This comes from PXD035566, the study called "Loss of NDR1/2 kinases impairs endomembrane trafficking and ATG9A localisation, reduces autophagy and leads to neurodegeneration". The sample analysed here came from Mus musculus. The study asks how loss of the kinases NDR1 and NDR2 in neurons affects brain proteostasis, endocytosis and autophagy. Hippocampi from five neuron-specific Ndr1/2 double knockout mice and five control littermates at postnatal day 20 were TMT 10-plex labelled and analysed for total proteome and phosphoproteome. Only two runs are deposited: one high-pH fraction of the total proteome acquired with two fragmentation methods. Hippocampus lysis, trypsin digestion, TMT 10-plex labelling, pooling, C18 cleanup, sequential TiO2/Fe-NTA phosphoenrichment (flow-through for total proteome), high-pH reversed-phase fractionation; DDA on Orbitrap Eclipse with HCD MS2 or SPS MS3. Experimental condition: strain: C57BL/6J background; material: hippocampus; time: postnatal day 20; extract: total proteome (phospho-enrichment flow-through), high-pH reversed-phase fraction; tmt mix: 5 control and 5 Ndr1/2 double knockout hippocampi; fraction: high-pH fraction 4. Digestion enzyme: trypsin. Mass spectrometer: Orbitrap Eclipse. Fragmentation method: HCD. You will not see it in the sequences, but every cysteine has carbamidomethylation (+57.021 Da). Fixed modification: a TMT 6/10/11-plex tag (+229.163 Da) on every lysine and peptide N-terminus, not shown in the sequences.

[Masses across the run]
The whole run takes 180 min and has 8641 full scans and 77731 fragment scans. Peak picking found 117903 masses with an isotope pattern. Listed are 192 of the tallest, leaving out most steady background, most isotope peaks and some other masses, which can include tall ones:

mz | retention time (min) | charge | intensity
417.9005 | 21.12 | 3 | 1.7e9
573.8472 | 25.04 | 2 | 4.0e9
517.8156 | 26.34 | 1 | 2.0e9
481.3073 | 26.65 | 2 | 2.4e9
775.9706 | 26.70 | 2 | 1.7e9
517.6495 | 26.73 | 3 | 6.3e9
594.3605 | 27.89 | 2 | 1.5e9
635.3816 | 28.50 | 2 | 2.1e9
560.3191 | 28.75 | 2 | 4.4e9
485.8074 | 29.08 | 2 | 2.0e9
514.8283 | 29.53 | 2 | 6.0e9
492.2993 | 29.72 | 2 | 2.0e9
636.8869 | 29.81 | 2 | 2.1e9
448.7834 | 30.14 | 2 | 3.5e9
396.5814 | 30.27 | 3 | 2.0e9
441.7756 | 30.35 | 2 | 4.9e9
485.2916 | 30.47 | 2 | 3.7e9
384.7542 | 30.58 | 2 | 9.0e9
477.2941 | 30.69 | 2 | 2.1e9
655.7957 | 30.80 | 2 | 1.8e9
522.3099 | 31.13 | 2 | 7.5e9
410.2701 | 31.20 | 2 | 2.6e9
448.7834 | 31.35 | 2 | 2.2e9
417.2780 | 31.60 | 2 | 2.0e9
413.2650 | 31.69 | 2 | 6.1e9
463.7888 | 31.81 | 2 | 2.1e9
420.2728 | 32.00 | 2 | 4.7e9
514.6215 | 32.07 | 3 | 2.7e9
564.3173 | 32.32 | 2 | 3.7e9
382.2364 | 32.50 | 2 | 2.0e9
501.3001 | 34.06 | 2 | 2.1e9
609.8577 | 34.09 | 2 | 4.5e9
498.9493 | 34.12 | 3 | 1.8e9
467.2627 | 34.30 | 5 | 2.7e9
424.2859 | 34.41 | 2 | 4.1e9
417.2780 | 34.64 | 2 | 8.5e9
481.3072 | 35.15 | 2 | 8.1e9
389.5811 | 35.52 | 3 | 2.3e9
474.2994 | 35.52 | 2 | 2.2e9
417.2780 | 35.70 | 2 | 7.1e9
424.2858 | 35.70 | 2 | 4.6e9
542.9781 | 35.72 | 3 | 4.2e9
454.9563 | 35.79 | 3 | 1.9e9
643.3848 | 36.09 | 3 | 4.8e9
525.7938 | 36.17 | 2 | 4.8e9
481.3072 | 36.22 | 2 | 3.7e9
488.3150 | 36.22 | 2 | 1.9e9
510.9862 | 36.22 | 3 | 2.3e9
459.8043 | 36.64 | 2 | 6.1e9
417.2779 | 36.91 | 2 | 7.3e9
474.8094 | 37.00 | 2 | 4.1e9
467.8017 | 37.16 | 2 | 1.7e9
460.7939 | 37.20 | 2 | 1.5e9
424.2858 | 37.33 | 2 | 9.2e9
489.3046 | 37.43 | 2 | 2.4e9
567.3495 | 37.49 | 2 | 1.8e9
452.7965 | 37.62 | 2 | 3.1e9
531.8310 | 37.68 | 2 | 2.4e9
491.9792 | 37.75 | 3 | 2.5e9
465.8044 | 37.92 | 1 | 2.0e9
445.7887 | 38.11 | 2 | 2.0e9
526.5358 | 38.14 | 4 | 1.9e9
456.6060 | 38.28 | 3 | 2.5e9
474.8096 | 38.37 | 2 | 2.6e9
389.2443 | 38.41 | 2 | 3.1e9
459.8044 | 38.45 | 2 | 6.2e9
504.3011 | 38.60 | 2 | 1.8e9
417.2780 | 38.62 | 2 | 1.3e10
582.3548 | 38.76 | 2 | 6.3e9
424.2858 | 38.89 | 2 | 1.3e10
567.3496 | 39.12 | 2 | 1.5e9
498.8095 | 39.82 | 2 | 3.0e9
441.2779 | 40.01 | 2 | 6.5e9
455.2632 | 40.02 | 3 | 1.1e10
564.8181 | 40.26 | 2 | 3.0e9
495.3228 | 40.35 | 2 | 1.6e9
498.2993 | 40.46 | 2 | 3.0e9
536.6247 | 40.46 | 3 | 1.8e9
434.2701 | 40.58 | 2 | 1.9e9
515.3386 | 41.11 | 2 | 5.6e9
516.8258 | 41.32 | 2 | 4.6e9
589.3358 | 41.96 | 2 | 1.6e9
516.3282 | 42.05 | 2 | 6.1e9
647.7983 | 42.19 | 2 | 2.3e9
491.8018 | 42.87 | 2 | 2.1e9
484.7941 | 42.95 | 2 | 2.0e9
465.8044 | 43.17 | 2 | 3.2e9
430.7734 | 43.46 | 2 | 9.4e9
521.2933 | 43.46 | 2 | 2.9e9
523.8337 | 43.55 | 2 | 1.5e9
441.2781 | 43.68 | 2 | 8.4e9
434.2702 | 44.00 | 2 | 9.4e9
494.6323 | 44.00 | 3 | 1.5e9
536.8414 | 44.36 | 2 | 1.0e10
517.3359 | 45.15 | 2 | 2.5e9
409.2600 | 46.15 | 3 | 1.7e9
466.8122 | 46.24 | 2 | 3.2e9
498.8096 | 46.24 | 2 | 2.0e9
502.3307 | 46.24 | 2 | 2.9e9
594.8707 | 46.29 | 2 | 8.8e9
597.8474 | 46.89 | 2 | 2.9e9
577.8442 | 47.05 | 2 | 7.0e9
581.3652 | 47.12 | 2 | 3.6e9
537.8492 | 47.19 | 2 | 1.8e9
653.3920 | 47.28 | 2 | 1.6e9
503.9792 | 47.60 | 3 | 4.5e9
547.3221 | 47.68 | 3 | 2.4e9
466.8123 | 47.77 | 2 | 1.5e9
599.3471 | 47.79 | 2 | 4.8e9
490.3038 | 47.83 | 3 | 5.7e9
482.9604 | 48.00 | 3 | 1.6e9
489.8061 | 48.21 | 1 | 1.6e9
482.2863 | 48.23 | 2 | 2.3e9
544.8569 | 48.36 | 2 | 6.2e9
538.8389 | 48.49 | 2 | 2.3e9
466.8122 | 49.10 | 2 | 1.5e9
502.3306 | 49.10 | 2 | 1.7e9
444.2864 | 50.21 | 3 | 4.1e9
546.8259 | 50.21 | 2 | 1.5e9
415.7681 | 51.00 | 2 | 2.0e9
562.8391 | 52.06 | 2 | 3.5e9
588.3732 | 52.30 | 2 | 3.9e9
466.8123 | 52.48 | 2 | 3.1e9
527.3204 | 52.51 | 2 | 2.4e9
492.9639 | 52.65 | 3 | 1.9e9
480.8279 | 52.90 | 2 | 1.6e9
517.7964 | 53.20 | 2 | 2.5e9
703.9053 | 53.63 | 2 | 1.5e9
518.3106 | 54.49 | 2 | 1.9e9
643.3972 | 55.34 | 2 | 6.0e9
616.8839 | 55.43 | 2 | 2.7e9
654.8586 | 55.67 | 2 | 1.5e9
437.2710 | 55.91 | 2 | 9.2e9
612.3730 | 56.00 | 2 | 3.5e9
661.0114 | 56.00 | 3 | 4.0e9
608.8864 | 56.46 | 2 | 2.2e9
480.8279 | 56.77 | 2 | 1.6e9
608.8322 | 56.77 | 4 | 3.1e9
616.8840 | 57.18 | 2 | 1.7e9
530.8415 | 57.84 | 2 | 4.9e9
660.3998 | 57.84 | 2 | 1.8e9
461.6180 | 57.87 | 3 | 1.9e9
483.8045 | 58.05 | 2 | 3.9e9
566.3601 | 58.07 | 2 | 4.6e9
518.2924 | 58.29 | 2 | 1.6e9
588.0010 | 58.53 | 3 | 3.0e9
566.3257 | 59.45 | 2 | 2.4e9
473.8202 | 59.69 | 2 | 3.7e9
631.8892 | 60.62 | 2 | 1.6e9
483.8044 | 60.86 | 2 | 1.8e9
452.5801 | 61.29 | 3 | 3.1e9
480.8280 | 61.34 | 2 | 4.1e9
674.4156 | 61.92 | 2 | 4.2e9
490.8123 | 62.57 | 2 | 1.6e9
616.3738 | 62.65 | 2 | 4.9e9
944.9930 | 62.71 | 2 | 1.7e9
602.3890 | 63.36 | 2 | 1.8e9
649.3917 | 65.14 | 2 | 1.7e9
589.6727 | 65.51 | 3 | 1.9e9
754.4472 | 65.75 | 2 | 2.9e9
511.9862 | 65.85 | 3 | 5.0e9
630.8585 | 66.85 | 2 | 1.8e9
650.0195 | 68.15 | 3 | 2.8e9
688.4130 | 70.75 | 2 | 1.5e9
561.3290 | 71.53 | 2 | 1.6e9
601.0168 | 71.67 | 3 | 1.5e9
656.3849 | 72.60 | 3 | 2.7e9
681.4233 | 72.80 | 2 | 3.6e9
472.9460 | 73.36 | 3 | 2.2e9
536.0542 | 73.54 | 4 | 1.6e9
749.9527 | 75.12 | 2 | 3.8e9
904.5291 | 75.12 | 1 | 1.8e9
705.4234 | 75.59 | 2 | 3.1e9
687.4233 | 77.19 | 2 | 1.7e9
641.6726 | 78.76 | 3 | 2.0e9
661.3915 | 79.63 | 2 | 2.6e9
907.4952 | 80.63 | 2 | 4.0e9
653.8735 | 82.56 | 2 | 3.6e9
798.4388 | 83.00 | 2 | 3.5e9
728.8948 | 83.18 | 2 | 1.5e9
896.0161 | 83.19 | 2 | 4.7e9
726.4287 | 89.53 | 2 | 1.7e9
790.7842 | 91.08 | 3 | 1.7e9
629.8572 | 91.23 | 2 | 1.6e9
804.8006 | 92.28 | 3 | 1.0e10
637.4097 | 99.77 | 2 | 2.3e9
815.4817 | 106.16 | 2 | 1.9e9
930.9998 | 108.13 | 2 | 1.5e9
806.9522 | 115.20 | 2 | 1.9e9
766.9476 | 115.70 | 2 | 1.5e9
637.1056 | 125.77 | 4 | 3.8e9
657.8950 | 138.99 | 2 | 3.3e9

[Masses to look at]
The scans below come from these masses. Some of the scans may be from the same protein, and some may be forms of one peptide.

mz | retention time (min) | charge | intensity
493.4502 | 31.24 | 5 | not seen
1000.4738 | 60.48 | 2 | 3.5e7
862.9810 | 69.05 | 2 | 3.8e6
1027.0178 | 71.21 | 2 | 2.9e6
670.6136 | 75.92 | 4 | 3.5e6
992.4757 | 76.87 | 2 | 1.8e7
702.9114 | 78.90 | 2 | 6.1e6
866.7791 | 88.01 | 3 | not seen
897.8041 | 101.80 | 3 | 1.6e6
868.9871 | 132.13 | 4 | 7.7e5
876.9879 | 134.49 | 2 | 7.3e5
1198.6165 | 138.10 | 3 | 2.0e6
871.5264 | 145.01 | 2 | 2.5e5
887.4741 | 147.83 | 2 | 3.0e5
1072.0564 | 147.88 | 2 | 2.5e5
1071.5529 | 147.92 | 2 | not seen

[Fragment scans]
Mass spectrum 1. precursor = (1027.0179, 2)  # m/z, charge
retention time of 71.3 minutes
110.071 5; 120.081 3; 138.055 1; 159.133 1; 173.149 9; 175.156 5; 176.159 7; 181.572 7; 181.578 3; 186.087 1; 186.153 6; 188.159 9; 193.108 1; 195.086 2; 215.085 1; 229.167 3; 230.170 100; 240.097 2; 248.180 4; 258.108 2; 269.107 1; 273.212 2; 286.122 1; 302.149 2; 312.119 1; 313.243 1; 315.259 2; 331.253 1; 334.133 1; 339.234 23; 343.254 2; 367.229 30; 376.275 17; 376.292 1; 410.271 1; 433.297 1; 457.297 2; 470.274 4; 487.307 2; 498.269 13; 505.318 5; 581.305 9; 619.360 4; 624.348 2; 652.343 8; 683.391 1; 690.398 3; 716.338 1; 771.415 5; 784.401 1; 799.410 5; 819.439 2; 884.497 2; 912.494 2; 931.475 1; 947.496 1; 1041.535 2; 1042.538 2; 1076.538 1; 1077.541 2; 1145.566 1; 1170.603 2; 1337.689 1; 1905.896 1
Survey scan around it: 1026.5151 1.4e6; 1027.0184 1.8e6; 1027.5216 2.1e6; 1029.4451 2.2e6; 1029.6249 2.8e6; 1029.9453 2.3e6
Best match: HMM(ox)AFIEQEANEK isolated at M+1 (good)
Interpreted peaks:
- H immonium, 110.07
- F immonium, 120.08
- whole tag, 230.17
- a1, 339.23
- b1, 367.23
- y1, 376.28
- a2, 470.27
- y2-H2O, 487.31
- b2, 498.27
- y2, 505.32
- b3-CH4SO, 581.31
- y3, 619.36
- b4-CH4SO, 652.34
- y4, 690.40
- b4, 716.34
- b5-CH4SO, 799.41
- y5, 819.44
- b6-CH4SO, 912.49
- y6, 947.50
- b7-CH4SO, 1041.54
- b7-CH4SO 13C, 1042.54
- y7, 1076.54
- y7 13C, 1077.54

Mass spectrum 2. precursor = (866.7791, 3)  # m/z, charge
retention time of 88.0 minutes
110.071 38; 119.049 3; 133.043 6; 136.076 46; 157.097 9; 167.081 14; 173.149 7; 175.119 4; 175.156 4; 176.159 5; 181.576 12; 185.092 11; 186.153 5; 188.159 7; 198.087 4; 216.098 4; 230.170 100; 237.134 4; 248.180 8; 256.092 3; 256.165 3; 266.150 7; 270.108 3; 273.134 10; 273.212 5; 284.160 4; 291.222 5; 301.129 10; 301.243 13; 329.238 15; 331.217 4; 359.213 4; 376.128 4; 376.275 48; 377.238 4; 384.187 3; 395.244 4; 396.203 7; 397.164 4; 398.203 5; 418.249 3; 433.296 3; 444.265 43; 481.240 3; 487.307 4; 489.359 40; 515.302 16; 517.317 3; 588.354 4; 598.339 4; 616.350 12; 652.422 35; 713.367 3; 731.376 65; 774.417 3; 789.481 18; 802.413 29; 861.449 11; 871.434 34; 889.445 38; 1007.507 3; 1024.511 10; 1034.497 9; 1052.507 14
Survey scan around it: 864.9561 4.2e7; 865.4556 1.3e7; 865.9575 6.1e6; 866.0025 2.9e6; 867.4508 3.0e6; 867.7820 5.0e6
Best match: VDATDASYPSVNTCVHYLK (firm)
Interpreted peaks:
- H immonium, 110.07
- C(cam) immonium, 133.04
- Y immonium, 136.08
- PS-CO internal, 157.10
- PS-H2O internal, 167.08
- PS internal, 185.09
- NT-H2O internal, 198.09
- NT internal, 216.10
- whole tag, 230.17
- VH internal, 237.13
- PSV-H2O internal, 266.15
- HY-CO internal, 273.13
- PSV internal, 284.16
- HY internal, 301.13
- a1, 301.24
- b1, 329.24
- NTC internal, 376.13
- y1, 376.28
- y4++, 395.24
- CVH internal, 397.16
- PSVN internal, 398.20
- b2, 444.27
- a3, 487.31
- y2, 489.36
- b3, 515.30
- a4, 588.35
- b4-H2O, 598.34
- b4, 616.35
- y3, 652.42
- b5-H2O, 713.37
- b5, 731.38
- a6, 774.42
- y4, 789.48
- b6, 802.41
- a7, 861.45
- b7-H2O, 871.43
- b7, 889.45
- a8, 1024.51
- b8-H2O, 1034.50
- b8, 1052.51

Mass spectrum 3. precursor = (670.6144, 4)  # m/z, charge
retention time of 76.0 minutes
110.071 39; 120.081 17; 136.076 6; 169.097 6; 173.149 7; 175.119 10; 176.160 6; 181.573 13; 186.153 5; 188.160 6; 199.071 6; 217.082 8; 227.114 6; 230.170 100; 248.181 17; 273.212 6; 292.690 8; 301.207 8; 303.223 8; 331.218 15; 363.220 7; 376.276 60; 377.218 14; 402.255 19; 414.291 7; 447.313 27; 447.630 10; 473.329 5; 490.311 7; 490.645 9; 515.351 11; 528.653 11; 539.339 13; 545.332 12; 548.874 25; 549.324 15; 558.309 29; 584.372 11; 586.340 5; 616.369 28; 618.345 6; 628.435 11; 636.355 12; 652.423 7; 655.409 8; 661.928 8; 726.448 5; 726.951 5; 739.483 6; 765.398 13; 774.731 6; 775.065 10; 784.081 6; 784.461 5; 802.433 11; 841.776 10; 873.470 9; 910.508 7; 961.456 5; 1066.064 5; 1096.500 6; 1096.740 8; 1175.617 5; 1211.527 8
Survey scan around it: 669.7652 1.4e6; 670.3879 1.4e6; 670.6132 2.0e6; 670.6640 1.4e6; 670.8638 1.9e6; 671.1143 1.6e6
Best match: TAFSESEDDESRPAVALIRK (firm)
Interpreted peaks:
- F immonium, 120.08
- whole tag, 230.17
- a1, 303.22
- b1, 331.22
- y1, 376.28
- b2, 402.26
- y11+++, 490.31
- y11+++ 13C, 490.65
- y2-NH3, 515.35
- y12+++, 528.65
- y8++, 548.87
- b3, 549.32
- b4-H2O, 618.35
- y3-NH3, 628.44
- b4, 636.36
- y10-NH3++, 661.93
- y11-NH3++, 726.45
- y11-NH3++ 13C, 726.95
- b5, 765.40
- b16++, 961.46
- y17++, 1066.06
- b8, 1096.50
- y8, 1096.74
- b9, 1211.53

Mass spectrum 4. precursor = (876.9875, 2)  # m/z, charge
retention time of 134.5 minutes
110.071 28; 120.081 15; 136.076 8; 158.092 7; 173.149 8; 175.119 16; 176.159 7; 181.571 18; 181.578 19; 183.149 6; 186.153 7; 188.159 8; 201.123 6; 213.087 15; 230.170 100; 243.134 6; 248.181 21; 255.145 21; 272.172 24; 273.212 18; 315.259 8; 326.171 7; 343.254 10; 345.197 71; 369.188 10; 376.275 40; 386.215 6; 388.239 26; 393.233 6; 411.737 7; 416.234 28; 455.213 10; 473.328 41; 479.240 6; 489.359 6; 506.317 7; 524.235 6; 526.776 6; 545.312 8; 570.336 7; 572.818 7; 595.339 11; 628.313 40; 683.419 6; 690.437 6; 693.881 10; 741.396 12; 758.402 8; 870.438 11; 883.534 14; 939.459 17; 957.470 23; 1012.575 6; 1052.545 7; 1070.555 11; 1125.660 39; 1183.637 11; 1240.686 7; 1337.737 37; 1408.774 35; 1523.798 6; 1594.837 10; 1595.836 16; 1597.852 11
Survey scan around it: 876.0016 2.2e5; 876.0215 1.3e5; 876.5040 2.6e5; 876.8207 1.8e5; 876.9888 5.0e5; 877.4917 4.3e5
Best match: DAPDIESILALNPR (firm)
Interpreted peaks:
- y1-NH3, 158.09
- y1, 175.12
- SI internal, 201.12
- PD internal, 213.09
- whole tag, 230.17
- IE internal, 243.13
- y2-NH3, 255.15
- y2, 272.17
- PDI internal, 326.17
- b1, 345.20
- y3-NH3, 369.19
- y3, 386.22
- a2, 388.24
- b2, 416.23
- PDIE internal, 455.21
- y5, 570.34
- b4, 628.31
- y6, 683.42
- b5, 741.40
- b6, 870.44
- y8, 883.53
- b7-H2O, 939.46
- b7, 957.47
- y9, 1012.58
- b8-H2O, 1052.55
- b8, 1070.56
- y10, 1125.66
- b9, 1183.64
- y11, 1240.69
- y12, 1337.74
- y13, 1408.77

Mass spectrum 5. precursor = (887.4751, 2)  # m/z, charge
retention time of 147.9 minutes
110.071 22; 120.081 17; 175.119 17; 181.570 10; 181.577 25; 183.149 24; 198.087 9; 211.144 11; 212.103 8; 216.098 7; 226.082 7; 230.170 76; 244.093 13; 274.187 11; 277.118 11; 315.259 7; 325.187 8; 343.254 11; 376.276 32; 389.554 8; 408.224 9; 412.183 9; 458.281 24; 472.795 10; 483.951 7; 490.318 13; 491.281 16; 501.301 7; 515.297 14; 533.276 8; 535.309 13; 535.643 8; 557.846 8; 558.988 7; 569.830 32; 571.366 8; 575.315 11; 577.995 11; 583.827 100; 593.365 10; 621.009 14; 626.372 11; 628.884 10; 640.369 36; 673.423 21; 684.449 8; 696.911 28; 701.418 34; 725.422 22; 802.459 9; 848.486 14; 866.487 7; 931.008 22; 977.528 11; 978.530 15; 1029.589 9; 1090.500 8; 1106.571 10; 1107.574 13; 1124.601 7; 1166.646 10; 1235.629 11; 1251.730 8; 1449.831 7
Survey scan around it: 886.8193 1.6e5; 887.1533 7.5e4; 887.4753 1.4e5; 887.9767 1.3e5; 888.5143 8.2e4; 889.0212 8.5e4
Best match: LDLIAQ(deam)QMMPEVR (tentative) / LDLIAQQ(deam)MMPEVR (speculative)
Interpreted peaks for the leading candidate:
- y1, 175.12
- whole tag, 230.17
- y2, 274.19
- a1, 315.26
- b1, 343.25
- b2, 458.28
- b3, 571.37
- b4, 684.45
- y9, 1090.50

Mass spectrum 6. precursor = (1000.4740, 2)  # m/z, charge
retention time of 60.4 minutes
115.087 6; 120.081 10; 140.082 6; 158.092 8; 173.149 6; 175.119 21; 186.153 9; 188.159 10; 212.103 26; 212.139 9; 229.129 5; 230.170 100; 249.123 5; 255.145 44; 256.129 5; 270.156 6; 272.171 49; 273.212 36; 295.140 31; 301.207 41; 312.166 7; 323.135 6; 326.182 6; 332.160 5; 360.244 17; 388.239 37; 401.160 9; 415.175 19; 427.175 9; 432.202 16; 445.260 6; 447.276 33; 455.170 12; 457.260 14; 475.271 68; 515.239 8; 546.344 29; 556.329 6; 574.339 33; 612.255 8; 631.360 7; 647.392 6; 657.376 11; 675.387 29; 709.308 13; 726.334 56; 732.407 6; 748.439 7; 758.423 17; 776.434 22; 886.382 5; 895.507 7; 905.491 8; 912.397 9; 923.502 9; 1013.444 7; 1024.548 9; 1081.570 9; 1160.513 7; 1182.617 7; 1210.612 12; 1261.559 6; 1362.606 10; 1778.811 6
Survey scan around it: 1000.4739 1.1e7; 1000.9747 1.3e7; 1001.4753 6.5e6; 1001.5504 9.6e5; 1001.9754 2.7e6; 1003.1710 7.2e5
Best match: ASSVTTFTGEPNM(ox)CPR (firm)
Interpreted peaks:
- F immonium, 120.08
- y1-NH3, 158.09
- y1, 175.12
- PN internal, 212.10
- whole tag, 230.17
- TF internal, 249.12
- y2-NH3, 255.15
- y2, 272.17
- a1, 273.21
- b1, 301.21
- a2, 360.24
- b2, 388.24
- y3-NH3, 415.18
- y3, 432.20
- a3, 447.28
- b3-H2O, 457.26
- b3, 475.27
- y4-CH4SO, 515.24
- a4, 546.34
- b4-H2O, 556.33
- b4, 574.34
- a5, 647.39
- b5-H2O, 657.38
- b5, 675.39
- y6-CH4SO, 726.33
- a6, 748.44
- b6-H2O, 758.42
- b6, 776.43
- a7, 895.51
- b7-H2O, 905.49
- y8-CH4SO, 912.40
- b7, 923.50
- y9-CH4SO, 1013.44
- b8, 1024.55
- b9, 1081.57
- y10-CH4SO, 1160.51
- a10, 1182.62
- b10, 1210.61
- y11-CH4SO, 1261.56
- y12-CH4SO, 1362.61

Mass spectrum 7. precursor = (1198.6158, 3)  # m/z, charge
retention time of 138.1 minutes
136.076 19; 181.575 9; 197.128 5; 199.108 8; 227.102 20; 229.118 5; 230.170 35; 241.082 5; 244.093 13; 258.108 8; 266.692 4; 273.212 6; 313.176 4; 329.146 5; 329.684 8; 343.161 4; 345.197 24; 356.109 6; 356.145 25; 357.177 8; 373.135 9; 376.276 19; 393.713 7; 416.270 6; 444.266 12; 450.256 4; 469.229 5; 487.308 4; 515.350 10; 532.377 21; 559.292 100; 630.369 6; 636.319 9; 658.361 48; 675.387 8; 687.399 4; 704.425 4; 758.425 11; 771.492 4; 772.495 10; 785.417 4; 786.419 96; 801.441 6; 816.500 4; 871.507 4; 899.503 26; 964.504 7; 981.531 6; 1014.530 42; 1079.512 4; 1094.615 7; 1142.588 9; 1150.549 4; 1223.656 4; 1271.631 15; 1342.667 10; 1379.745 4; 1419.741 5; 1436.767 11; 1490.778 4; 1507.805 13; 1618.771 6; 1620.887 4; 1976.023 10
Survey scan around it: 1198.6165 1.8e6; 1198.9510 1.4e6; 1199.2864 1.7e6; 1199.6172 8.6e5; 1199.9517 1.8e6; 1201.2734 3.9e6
Best match: DVDVQIDQEAYLPEEIAGGVEIYNGDRK (firm)
Interpreted peaks:
- Y immonium, 136.08
- PE-CO internal, 199.11
- PE internal, 227.10
- ID internal, 229.12
- whole tag, 230.17
- DQ internal, 244.09
- QE internal, 258.11
- y2++, 266.69
- QEA internal, 329.15
- DVQ internal, 343.16
- b1, 345.20
- PEE internal, 356.15
- QID internal, 357.18
- DQE internal, 373.14
- y1, 376.28
- a2, 416.27
- b2, 444.27
- LPEE internal, 469.23
- y2-NH3, 515.35
- y2, 532.38
- b3, 559.29
- a4, 630.37
- b4, 658.36
- y4-NH3, 687.40
- y4, 704.43
- a5, 758.43
- b5, 786.42
- y5-NH3, 801.44
- a6, 871.51
- b6, 899.50
- y6-NH3, 964.50
- y6, 981.53
- b7, 1014.53
- y7, 1094.62
- b8, 1142.59
- y8, 1223.66
- b9, 1271.63
- b10, 1342.67
- y10, 1379.75
- y11-NH3, 1419.74
- y11, 1436.77
- y12-NH3, 1490.78
- y12, 1507.81
- y13, 1620.89
- y16, 1976.02

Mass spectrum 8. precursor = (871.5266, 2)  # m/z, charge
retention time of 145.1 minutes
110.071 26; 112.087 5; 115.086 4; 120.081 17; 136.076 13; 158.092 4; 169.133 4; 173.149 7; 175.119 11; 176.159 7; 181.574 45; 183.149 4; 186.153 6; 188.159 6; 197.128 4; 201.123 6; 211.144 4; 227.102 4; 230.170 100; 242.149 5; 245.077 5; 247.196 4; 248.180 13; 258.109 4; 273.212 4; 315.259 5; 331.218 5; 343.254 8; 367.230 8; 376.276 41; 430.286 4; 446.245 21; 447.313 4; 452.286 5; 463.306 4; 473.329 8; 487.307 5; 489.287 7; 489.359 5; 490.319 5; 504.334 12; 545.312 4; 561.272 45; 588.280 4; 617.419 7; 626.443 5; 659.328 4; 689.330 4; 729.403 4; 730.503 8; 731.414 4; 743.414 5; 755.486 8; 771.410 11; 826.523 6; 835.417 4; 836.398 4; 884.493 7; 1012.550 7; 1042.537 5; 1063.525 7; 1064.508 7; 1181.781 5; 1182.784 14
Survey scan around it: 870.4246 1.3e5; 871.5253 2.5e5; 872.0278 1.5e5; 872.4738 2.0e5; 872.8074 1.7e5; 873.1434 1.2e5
Best match: TDDPLLQLLQK (firm)
Interpreted peaks:
- whole tag, 230.17
- b1, 331.22
- y1, 376.28
- b2, 446.25
- PLLQ internal, 452.29
- y2-NH3, 487.31
- y2, 504.33
- b3, 561.27
- y3, 617.42
- y4, 730.50
- a5, 743.41
- b5, 771.41
- b6, 884.49
- b7, 1012.55
- y8, 1181.78

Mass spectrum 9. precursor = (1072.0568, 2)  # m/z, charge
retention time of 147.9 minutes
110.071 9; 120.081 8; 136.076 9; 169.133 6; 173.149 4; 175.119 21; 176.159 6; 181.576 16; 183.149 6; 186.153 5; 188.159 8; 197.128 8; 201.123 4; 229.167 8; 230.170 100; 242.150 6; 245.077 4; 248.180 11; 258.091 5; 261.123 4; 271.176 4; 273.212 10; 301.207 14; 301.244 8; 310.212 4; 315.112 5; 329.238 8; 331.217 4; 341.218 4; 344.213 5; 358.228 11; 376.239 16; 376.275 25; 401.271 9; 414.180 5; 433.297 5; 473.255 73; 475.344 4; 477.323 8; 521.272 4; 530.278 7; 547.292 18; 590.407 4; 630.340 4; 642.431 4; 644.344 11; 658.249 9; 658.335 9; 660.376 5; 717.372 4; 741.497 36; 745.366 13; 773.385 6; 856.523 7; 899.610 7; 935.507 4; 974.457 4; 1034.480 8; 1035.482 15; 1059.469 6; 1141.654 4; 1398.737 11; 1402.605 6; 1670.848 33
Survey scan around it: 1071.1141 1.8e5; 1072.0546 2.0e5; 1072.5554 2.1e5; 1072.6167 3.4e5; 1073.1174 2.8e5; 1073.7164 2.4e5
Best match: AGN(deam)GQSPCGVEDVLQLLR (firm)
Interpreted peaks:
- y1, 175.12
- whole tag, 230.17
- y2-NH3, 271.18
- a1, 273.21
- b1, 301.21
- PCG internal, 315.11
- VLQ internal, 341.22
- b2, 358.23
- PCGV internal, 414.18
- b3, 473.26
- b4, 530.28
- a5, 630.34
- y5, 642.43
- PCGVED internal, 658.25
- b5, 658.34
- a6, 717.37
- y6, 741.50
- b6, 745.37
- y7, 856.52
- b9, 1059.47
- y10, 1141.65
- y12, 1398.74
- b12, 1402.61
- y15, 1670.85

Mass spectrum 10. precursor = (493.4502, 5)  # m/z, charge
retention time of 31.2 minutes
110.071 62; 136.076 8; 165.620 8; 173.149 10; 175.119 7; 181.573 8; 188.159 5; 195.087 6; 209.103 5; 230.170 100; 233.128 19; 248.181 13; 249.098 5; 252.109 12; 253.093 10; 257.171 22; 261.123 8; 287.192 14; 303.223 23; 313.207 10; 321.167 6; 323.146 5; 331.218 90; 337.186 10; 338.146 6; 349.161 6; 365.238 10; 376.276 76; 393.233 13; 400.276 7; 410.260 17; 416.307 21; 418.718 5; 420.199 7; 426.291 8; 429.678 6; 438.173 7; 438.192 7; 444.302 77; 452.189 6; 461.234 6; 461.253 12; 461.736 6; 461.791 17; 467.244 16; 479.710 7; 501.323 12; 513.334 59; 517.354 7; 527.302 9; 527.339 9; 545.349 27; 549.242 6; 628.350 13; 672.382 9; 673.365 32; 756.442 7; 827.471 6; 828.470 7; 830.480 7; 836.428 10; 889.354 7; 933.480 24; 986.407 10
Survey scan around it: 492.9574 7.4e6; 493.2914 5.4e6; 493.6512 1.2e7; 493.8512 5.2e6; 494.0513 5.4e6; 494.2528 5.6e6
Best match: TLTPGGHAEHDGQPYCHK (firm)
Interpreted peaks:
- H immonium, 110.07
- Y immonium, 136.08
- GH internal, 195.09
- HA internal, 209.10
- whole tag, 230.17
- PY-CO internal, 233.13
- GGH internal, 252.11
- HD internal, 253.09
- y2++, 257.17
- PY internal, 261.12
- a1, 303.22
- GGHA internal, 323.15
- b1, 331.22
- y3++, 337.19
- HAE internal, 338.15
- PGGH internal, 349.16
- y1, 376.28
- a2, 416.31
- y4++, 418.72
- PGGHA internal, 420.20
- b2-H2O, 426.29
- HDGQ internal, 438.17
- b2, 444.30
- y5++, 467.24
- y2, 513.33
- a3, 517.35
- b3-H2O, 527.34
- b3, 545.35
- PGGHAE internal, 549.24
- y3, 673.37
- b6, 756.44
- y4, 836.43
- y5, 933.48

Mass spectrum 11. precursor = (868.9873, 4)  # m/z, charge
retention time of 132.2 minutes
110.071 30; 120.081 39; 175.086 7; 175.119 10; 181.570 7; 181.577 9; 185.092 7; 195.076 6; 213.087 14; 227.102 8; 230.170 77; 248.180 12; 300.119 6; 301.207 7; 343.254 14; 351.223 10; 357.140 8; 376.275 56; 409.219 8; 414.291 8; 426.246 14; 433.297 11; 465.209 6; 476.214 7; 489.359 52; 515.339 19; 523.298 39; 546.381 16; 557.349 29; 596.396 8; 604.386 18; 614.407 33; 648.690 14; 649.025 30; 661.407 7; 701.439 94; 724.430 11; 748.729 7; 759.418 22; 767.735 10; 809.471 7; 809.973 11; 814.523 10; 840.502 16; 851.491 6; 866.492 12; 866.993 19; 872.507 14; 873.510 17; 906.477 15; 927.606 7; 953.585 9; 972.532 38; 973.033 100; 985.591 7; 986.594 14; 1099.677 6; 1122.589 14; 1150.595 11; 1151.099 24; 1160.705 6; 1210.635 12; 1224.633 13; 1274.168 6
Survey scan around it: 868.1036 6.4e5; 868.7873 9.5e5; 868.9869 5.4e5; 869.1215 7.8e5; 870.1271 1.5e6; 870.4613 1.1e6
Best match: KAEADRIVFENPDPSDGFVLIPDLK (good)
Interpreted peaks:
- F immonium, 120.08
- whole tag, 230.17
- DPS internal, 300.12
- y4++, 351.22
- PSDG internal, 357.14
- y1, 376.28
- y2, 489.36
- y3, 604.39
- b13+++, 648.69
- b13+++ 13C, 649.03
- y4, 701.44
- b10++, 809.47
- b10++ 13C, 809.97
- y5, 814.52
- b11++, 866.49
- b11++ 13C, 866.99
- y6, 927.61
- b13++, 972.53
- b17++, 1150.60
- b17++ 13C, 1151.10

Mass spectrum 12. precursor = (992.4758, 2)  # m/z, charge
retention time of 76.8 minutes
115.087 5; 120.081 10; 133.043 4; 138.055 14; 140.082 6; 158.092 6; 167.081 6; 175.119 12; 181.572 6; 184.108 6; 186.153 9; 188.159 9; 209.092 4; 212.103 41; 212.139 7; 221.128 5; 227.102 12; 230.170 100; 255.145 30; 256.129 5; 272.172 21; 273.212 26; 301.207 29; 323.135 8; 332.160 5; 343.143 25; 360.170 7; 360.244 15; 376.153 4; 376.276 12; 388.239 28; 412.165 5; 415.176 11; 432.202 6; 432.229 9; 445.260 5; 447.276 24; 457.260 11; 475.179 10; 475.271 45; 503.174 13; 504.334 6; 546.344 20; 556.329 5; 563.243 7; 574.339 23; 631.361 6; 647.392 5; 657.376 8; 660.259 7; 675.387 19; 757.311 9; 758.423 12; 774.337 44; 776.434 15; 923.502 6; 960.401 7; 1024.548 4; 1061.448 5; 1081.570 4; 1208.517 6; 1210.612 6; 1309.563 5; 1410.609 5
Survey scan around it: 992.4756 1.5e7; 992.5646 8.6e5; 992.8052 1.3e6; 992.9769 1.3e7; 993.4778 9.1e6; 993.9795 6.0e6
Relative to scan 6, the neutral mass is about 16.00 Da lighter. Recurring here: that scan's b6, b7, b8, b9, b10, y1, y2 and y3.
Best match: ASSVTTFTGEPNMCPR (firm)
Interpreted peaks:
- F immonium, 120.08
- C(cam) immonium, 133.04
- y1-NH3, 158.09
- y1, 175.12
- PN-CO internal, 184.11
- EP-H2O internal, 209.09
- PN internal, 212.10
- EP internal, 227.10
- whole tag, 230.17
- y2-NH3, 255.15
- y2, 272.17
- a1, 273.21
- b1, 301.21
- PNM internal, 343.14
- a2, 360.24
- b2, 388.24
- y3-NH3, 415.18
- y3, 432.20
- a3, 447.28
- b3-H2O, 457.26
- b3, 475.27
- PNMC internal, 503.17
- a4, 546.34
- b4-H2O, 556.33
- y4, 563.24
- b4, 574.34
- a5, 647.39
- b5-H2O, 657.38
- y5-NH3, 660.26
- b5, 675.39
- y6-NH3, 757.31
- b6-H2O, 758.42
- y6, 774.34
- b6, 776.43
- b7, 923.50
- y8, 960.40
- b8, 1024.55
- y9, 1061.45
- b9, 1081.57
- y10, 1208.52
- b10, 1210.61
- y11, 1309.56
- y12, 1410.61

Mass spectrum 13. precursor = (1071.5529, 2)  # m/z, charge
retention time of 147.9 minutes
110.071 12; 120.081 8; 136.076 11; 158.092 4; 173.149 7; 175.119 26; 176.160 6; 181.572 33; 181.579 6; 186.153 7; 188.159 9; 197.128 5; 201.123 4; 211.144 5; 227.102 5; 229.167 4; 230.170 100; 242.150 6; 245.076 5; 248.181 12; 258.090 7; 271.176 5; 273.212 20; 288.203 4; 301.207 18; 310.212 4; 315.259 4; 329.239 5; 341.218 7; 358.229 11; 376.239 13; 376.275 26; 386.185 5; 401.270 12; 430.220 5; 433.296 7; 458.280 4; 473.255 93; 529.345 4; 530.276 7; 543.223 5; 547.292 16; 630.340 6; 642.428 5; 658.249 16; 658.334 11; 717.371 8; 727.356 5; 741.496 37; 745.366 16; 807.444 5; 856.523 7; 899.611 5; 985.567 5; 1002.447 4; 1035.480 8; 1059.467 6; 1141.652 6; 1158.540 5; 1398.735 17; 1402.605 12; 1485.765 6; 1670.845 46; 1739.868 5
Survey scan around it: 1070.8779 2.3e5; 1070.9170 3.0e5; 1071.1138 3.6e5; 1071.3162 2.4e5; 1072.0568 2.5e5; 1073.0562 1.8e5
Against scan 9, this peptide measures about 1.01 Da lighter. Recurring here: that scan's b2, y1, y5, y6, y7, y10, y12 and y15.
Best match: AGNGQSPCGVEDVLQLLR (good)
Interpreted peaks:
- y1-NH3, 158.09
- y1, 175.12
- whole tag, 230.17
- y2-NH3, 271.18
- a1, 273.21
- y2, 288.20
- b1, 301.21
- VLQ internal, 341.22
- b2, 358.23
- y4, 529.35
- PCGVE internal, 543.22
- y5, 642.43
- PCGVED internal, 658.25
- b6-NH3, 727.36
- y6, 741.50
- y7, 856.52
- y8, 985.57
- y10, 1141.65
- y12, 1398.74
- y13, 1485.77
- y15, 1670.85

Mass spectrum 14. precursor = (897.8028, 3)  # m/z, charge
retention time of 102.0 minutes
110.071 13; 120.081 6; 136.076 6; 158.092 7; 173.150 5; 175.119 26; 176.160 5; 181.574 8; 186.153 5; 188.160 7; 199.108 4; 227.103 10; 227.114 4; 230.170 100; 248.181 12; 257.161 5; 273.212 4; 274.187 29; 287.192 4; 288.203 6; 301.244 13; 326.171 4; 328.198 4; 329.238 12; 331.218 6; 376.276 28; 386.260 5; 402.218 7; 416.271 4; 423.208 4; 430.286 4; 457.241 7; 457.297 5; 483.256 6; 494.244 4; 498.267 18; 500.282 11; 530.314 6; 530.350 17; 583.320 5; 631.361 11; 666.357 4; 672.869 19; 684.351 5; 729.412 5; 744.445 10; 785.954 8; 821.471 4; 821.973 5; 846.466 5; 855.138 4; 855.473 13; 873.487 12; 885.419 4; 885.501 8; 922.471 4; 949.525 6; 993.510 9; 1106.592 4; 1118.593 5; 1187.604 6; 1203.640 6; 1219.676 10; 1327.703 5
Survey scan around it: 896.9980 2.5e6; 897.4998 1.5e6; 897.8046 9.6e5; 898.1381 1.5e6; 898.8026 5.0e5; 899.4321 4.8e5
Best match: VSNTLESRLDLIAQQM(ox)M(ox)PEVR (firm)
Interpreted peaks:
- y1-NH3, 158.09
- y1, 175.12
- whole tag, 230.17
- y2-NH3, 257.16
- y2, 274.19
- a1, 301.24
- PEV internal, 326.17
- b1, 329.24
- b2, 416.27
- y4-NH3, 483.26
- y4, 500.28
- b3, 530.31
- y5-CH4SO, 583.32
- b4, 631.36
- b10++, 672.87
- b11++, 729.41
- b5, 744.45
- b12++, 785.95
- b13++, 821.47
- b13++ 13C, 821.97
- b6-H2O, 855.47
- b6, 873.49
- b14++, 885.50
- b15++, 949.53
- b10-NH3, 1327.70

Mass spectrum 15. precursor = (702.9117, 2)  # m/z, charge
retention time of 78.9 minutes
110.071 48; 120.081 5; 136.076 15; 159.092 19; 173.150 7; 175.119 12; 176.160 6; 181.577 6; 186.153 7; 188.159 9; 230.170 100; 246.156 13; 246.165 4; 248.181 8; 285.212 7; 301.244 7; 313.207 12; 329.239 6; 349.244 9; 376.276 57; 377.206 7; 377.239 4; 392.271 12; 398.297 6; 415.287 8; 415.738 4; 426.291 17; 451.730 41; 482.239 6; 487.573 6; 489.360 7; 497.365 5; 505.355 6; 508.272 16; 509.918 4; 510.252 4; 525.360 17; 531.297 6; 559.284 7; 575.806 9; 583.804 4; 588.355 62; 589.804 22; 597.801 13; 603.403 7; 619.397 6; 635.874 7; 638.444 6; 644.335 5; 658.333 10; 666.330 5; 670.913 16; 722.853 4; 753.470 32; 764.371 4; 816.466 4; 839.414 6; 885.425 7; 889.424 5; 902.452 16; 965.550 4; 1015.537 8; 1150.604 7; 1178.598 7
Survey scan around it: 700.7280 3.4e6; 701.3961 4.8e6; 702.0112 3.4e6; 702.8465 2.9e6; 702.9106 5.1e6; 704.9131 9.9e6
Best match: M(ox)LVIDPDK (good)
Interpreted peaks:
- whole tag, 230.17
- y1, 376.28
- b1, 377.21
- b2-CH4SO, 426.29
- b3-CH4SO, 525.36
- y3, 588.36
- b4-CH4SO, 638.44
- precursor-CH4SO++, 670.91
- b5-CH4SO, 753.47
- y5, 816.47
- b7-CH4SO, 965.55

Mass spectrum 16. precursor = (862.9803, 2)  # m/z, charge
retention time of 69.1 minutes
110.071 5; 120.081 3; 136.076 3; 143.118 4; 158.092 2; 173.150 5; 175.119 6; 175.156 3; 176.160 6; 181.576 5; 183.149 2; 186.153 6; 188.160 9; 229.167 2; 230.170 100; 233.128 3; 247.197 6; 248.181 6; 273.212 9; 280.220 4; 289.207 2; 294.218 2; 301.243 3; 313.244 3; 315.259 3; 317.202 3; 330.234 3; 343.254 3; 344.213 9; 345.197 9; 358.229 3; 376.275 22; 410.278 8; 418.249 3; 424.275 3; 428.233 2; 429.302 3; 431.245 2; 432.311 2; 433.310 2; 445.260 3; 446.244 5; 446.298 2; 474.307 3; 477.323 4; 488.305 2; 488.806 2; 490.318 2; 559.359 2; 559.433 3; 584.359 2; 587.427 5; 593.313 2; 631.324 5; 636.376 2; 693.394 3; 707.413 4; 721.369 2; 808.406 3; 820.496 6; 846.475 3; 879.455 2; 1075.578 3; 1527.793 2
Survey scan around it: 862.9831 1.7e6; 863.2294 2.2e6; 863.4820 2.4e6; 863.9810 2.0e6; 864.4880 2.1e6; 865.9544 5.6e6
Best match: DTFQSTVQVNK (firm)
Interpreted peaks:
- F immonium, 120.08
- whole tag, 230.17
- a1, 317.20
- b1, 345.20
- y1, 376.28
- a2, 418.25
- b2-H2O, 428.23
- b2, 446.24
- y2, 490.32
- b3, 593.31
- b4, 721.37
- b5, 808.41

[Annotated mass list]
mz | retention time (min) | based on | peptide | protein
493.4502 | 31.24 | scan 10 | TLTPGGHAEHDGQPYCHK | Crip2
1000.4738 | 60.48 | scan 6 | ASSVTTFTGEPNM(ox)CPR | Crip2
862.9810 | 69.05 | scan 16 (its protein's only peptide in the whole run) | DTFQSTVQVNK | Mtmr14 (rests on one peptide)
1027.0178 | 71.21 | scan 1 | HMM(ox)AFIEQEANEK isolated at M+1 | Atp6v1e1 (or a close relative)
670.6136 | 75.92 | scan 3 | TAFSESEDDESRPAVALIRK | Hectd1
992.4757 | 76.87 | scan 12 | ASSVTTFTGEPNMCPR | Crip2
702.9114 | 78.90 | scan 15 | M(ox)LVIDPDK | Mapk9
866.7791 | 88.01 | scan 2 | VDATDASYPSVNTCVHYLK | Hectd1
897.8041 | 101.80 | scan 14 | VSNTLESRLDLIAQQM(ox)M(ox)PEVR | Atp6v1e1
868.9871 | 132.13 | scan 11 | KAEADRIVFENPDPSDGFVLIPDLK | Dcps
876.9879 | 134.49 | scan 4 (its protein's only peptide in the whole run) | DAPDIESILALNPR | Dpyd (rests on one peptide)
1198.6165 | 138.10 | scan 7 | DVDVQIDQEAYLPEEIAGGVEIYNGDRK | Atp6v1e1
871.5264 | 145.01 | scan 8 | TDDPLLQLLQK | Dcps
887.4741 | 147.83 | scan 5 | LDLIAQ(deam)QMMPEVR (only a guess) | Atp6v1e1, if the peptide is right
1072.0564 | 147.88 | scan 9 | AGN(deam)GQSPCGVEDVLQLLR | Hectd1
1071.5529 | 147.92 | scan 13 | AGNGQSPCGVEDVLQLLR | Hectd1

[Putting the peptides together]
- Scans 1, 7 and 14: 3 peptides of V-type proton ATPase subunit E 1 (Atp6v1e1, P50518). These scans cover residues 14-26, 162-189 and 192-212 of its 226 residues. 1 of the peptides could also come from a close relative. Scan 5 may belong here too.
- Scans 2, 3, 9 and 13: 3 peptides of E3 ubiquitin-protein ligase (Hectd1, F8WIE5). These scans cover residues 948-967, 1988-2005 and 2566-2584 of its 2610 residues.
- Scans 6, 10 and 12: 2 peptides of Cysteine-rich protein 2 (Crip2, Q9DCT8). These scans cover residues 113-128 and 159-176 of its 208 residues.
- Scans 8 and 11: 2 peptides of m7GpppX diphosphatase (Dcps, Q9DAR7). These scans cover residues 182-206 and 322-332 of its 338 residues.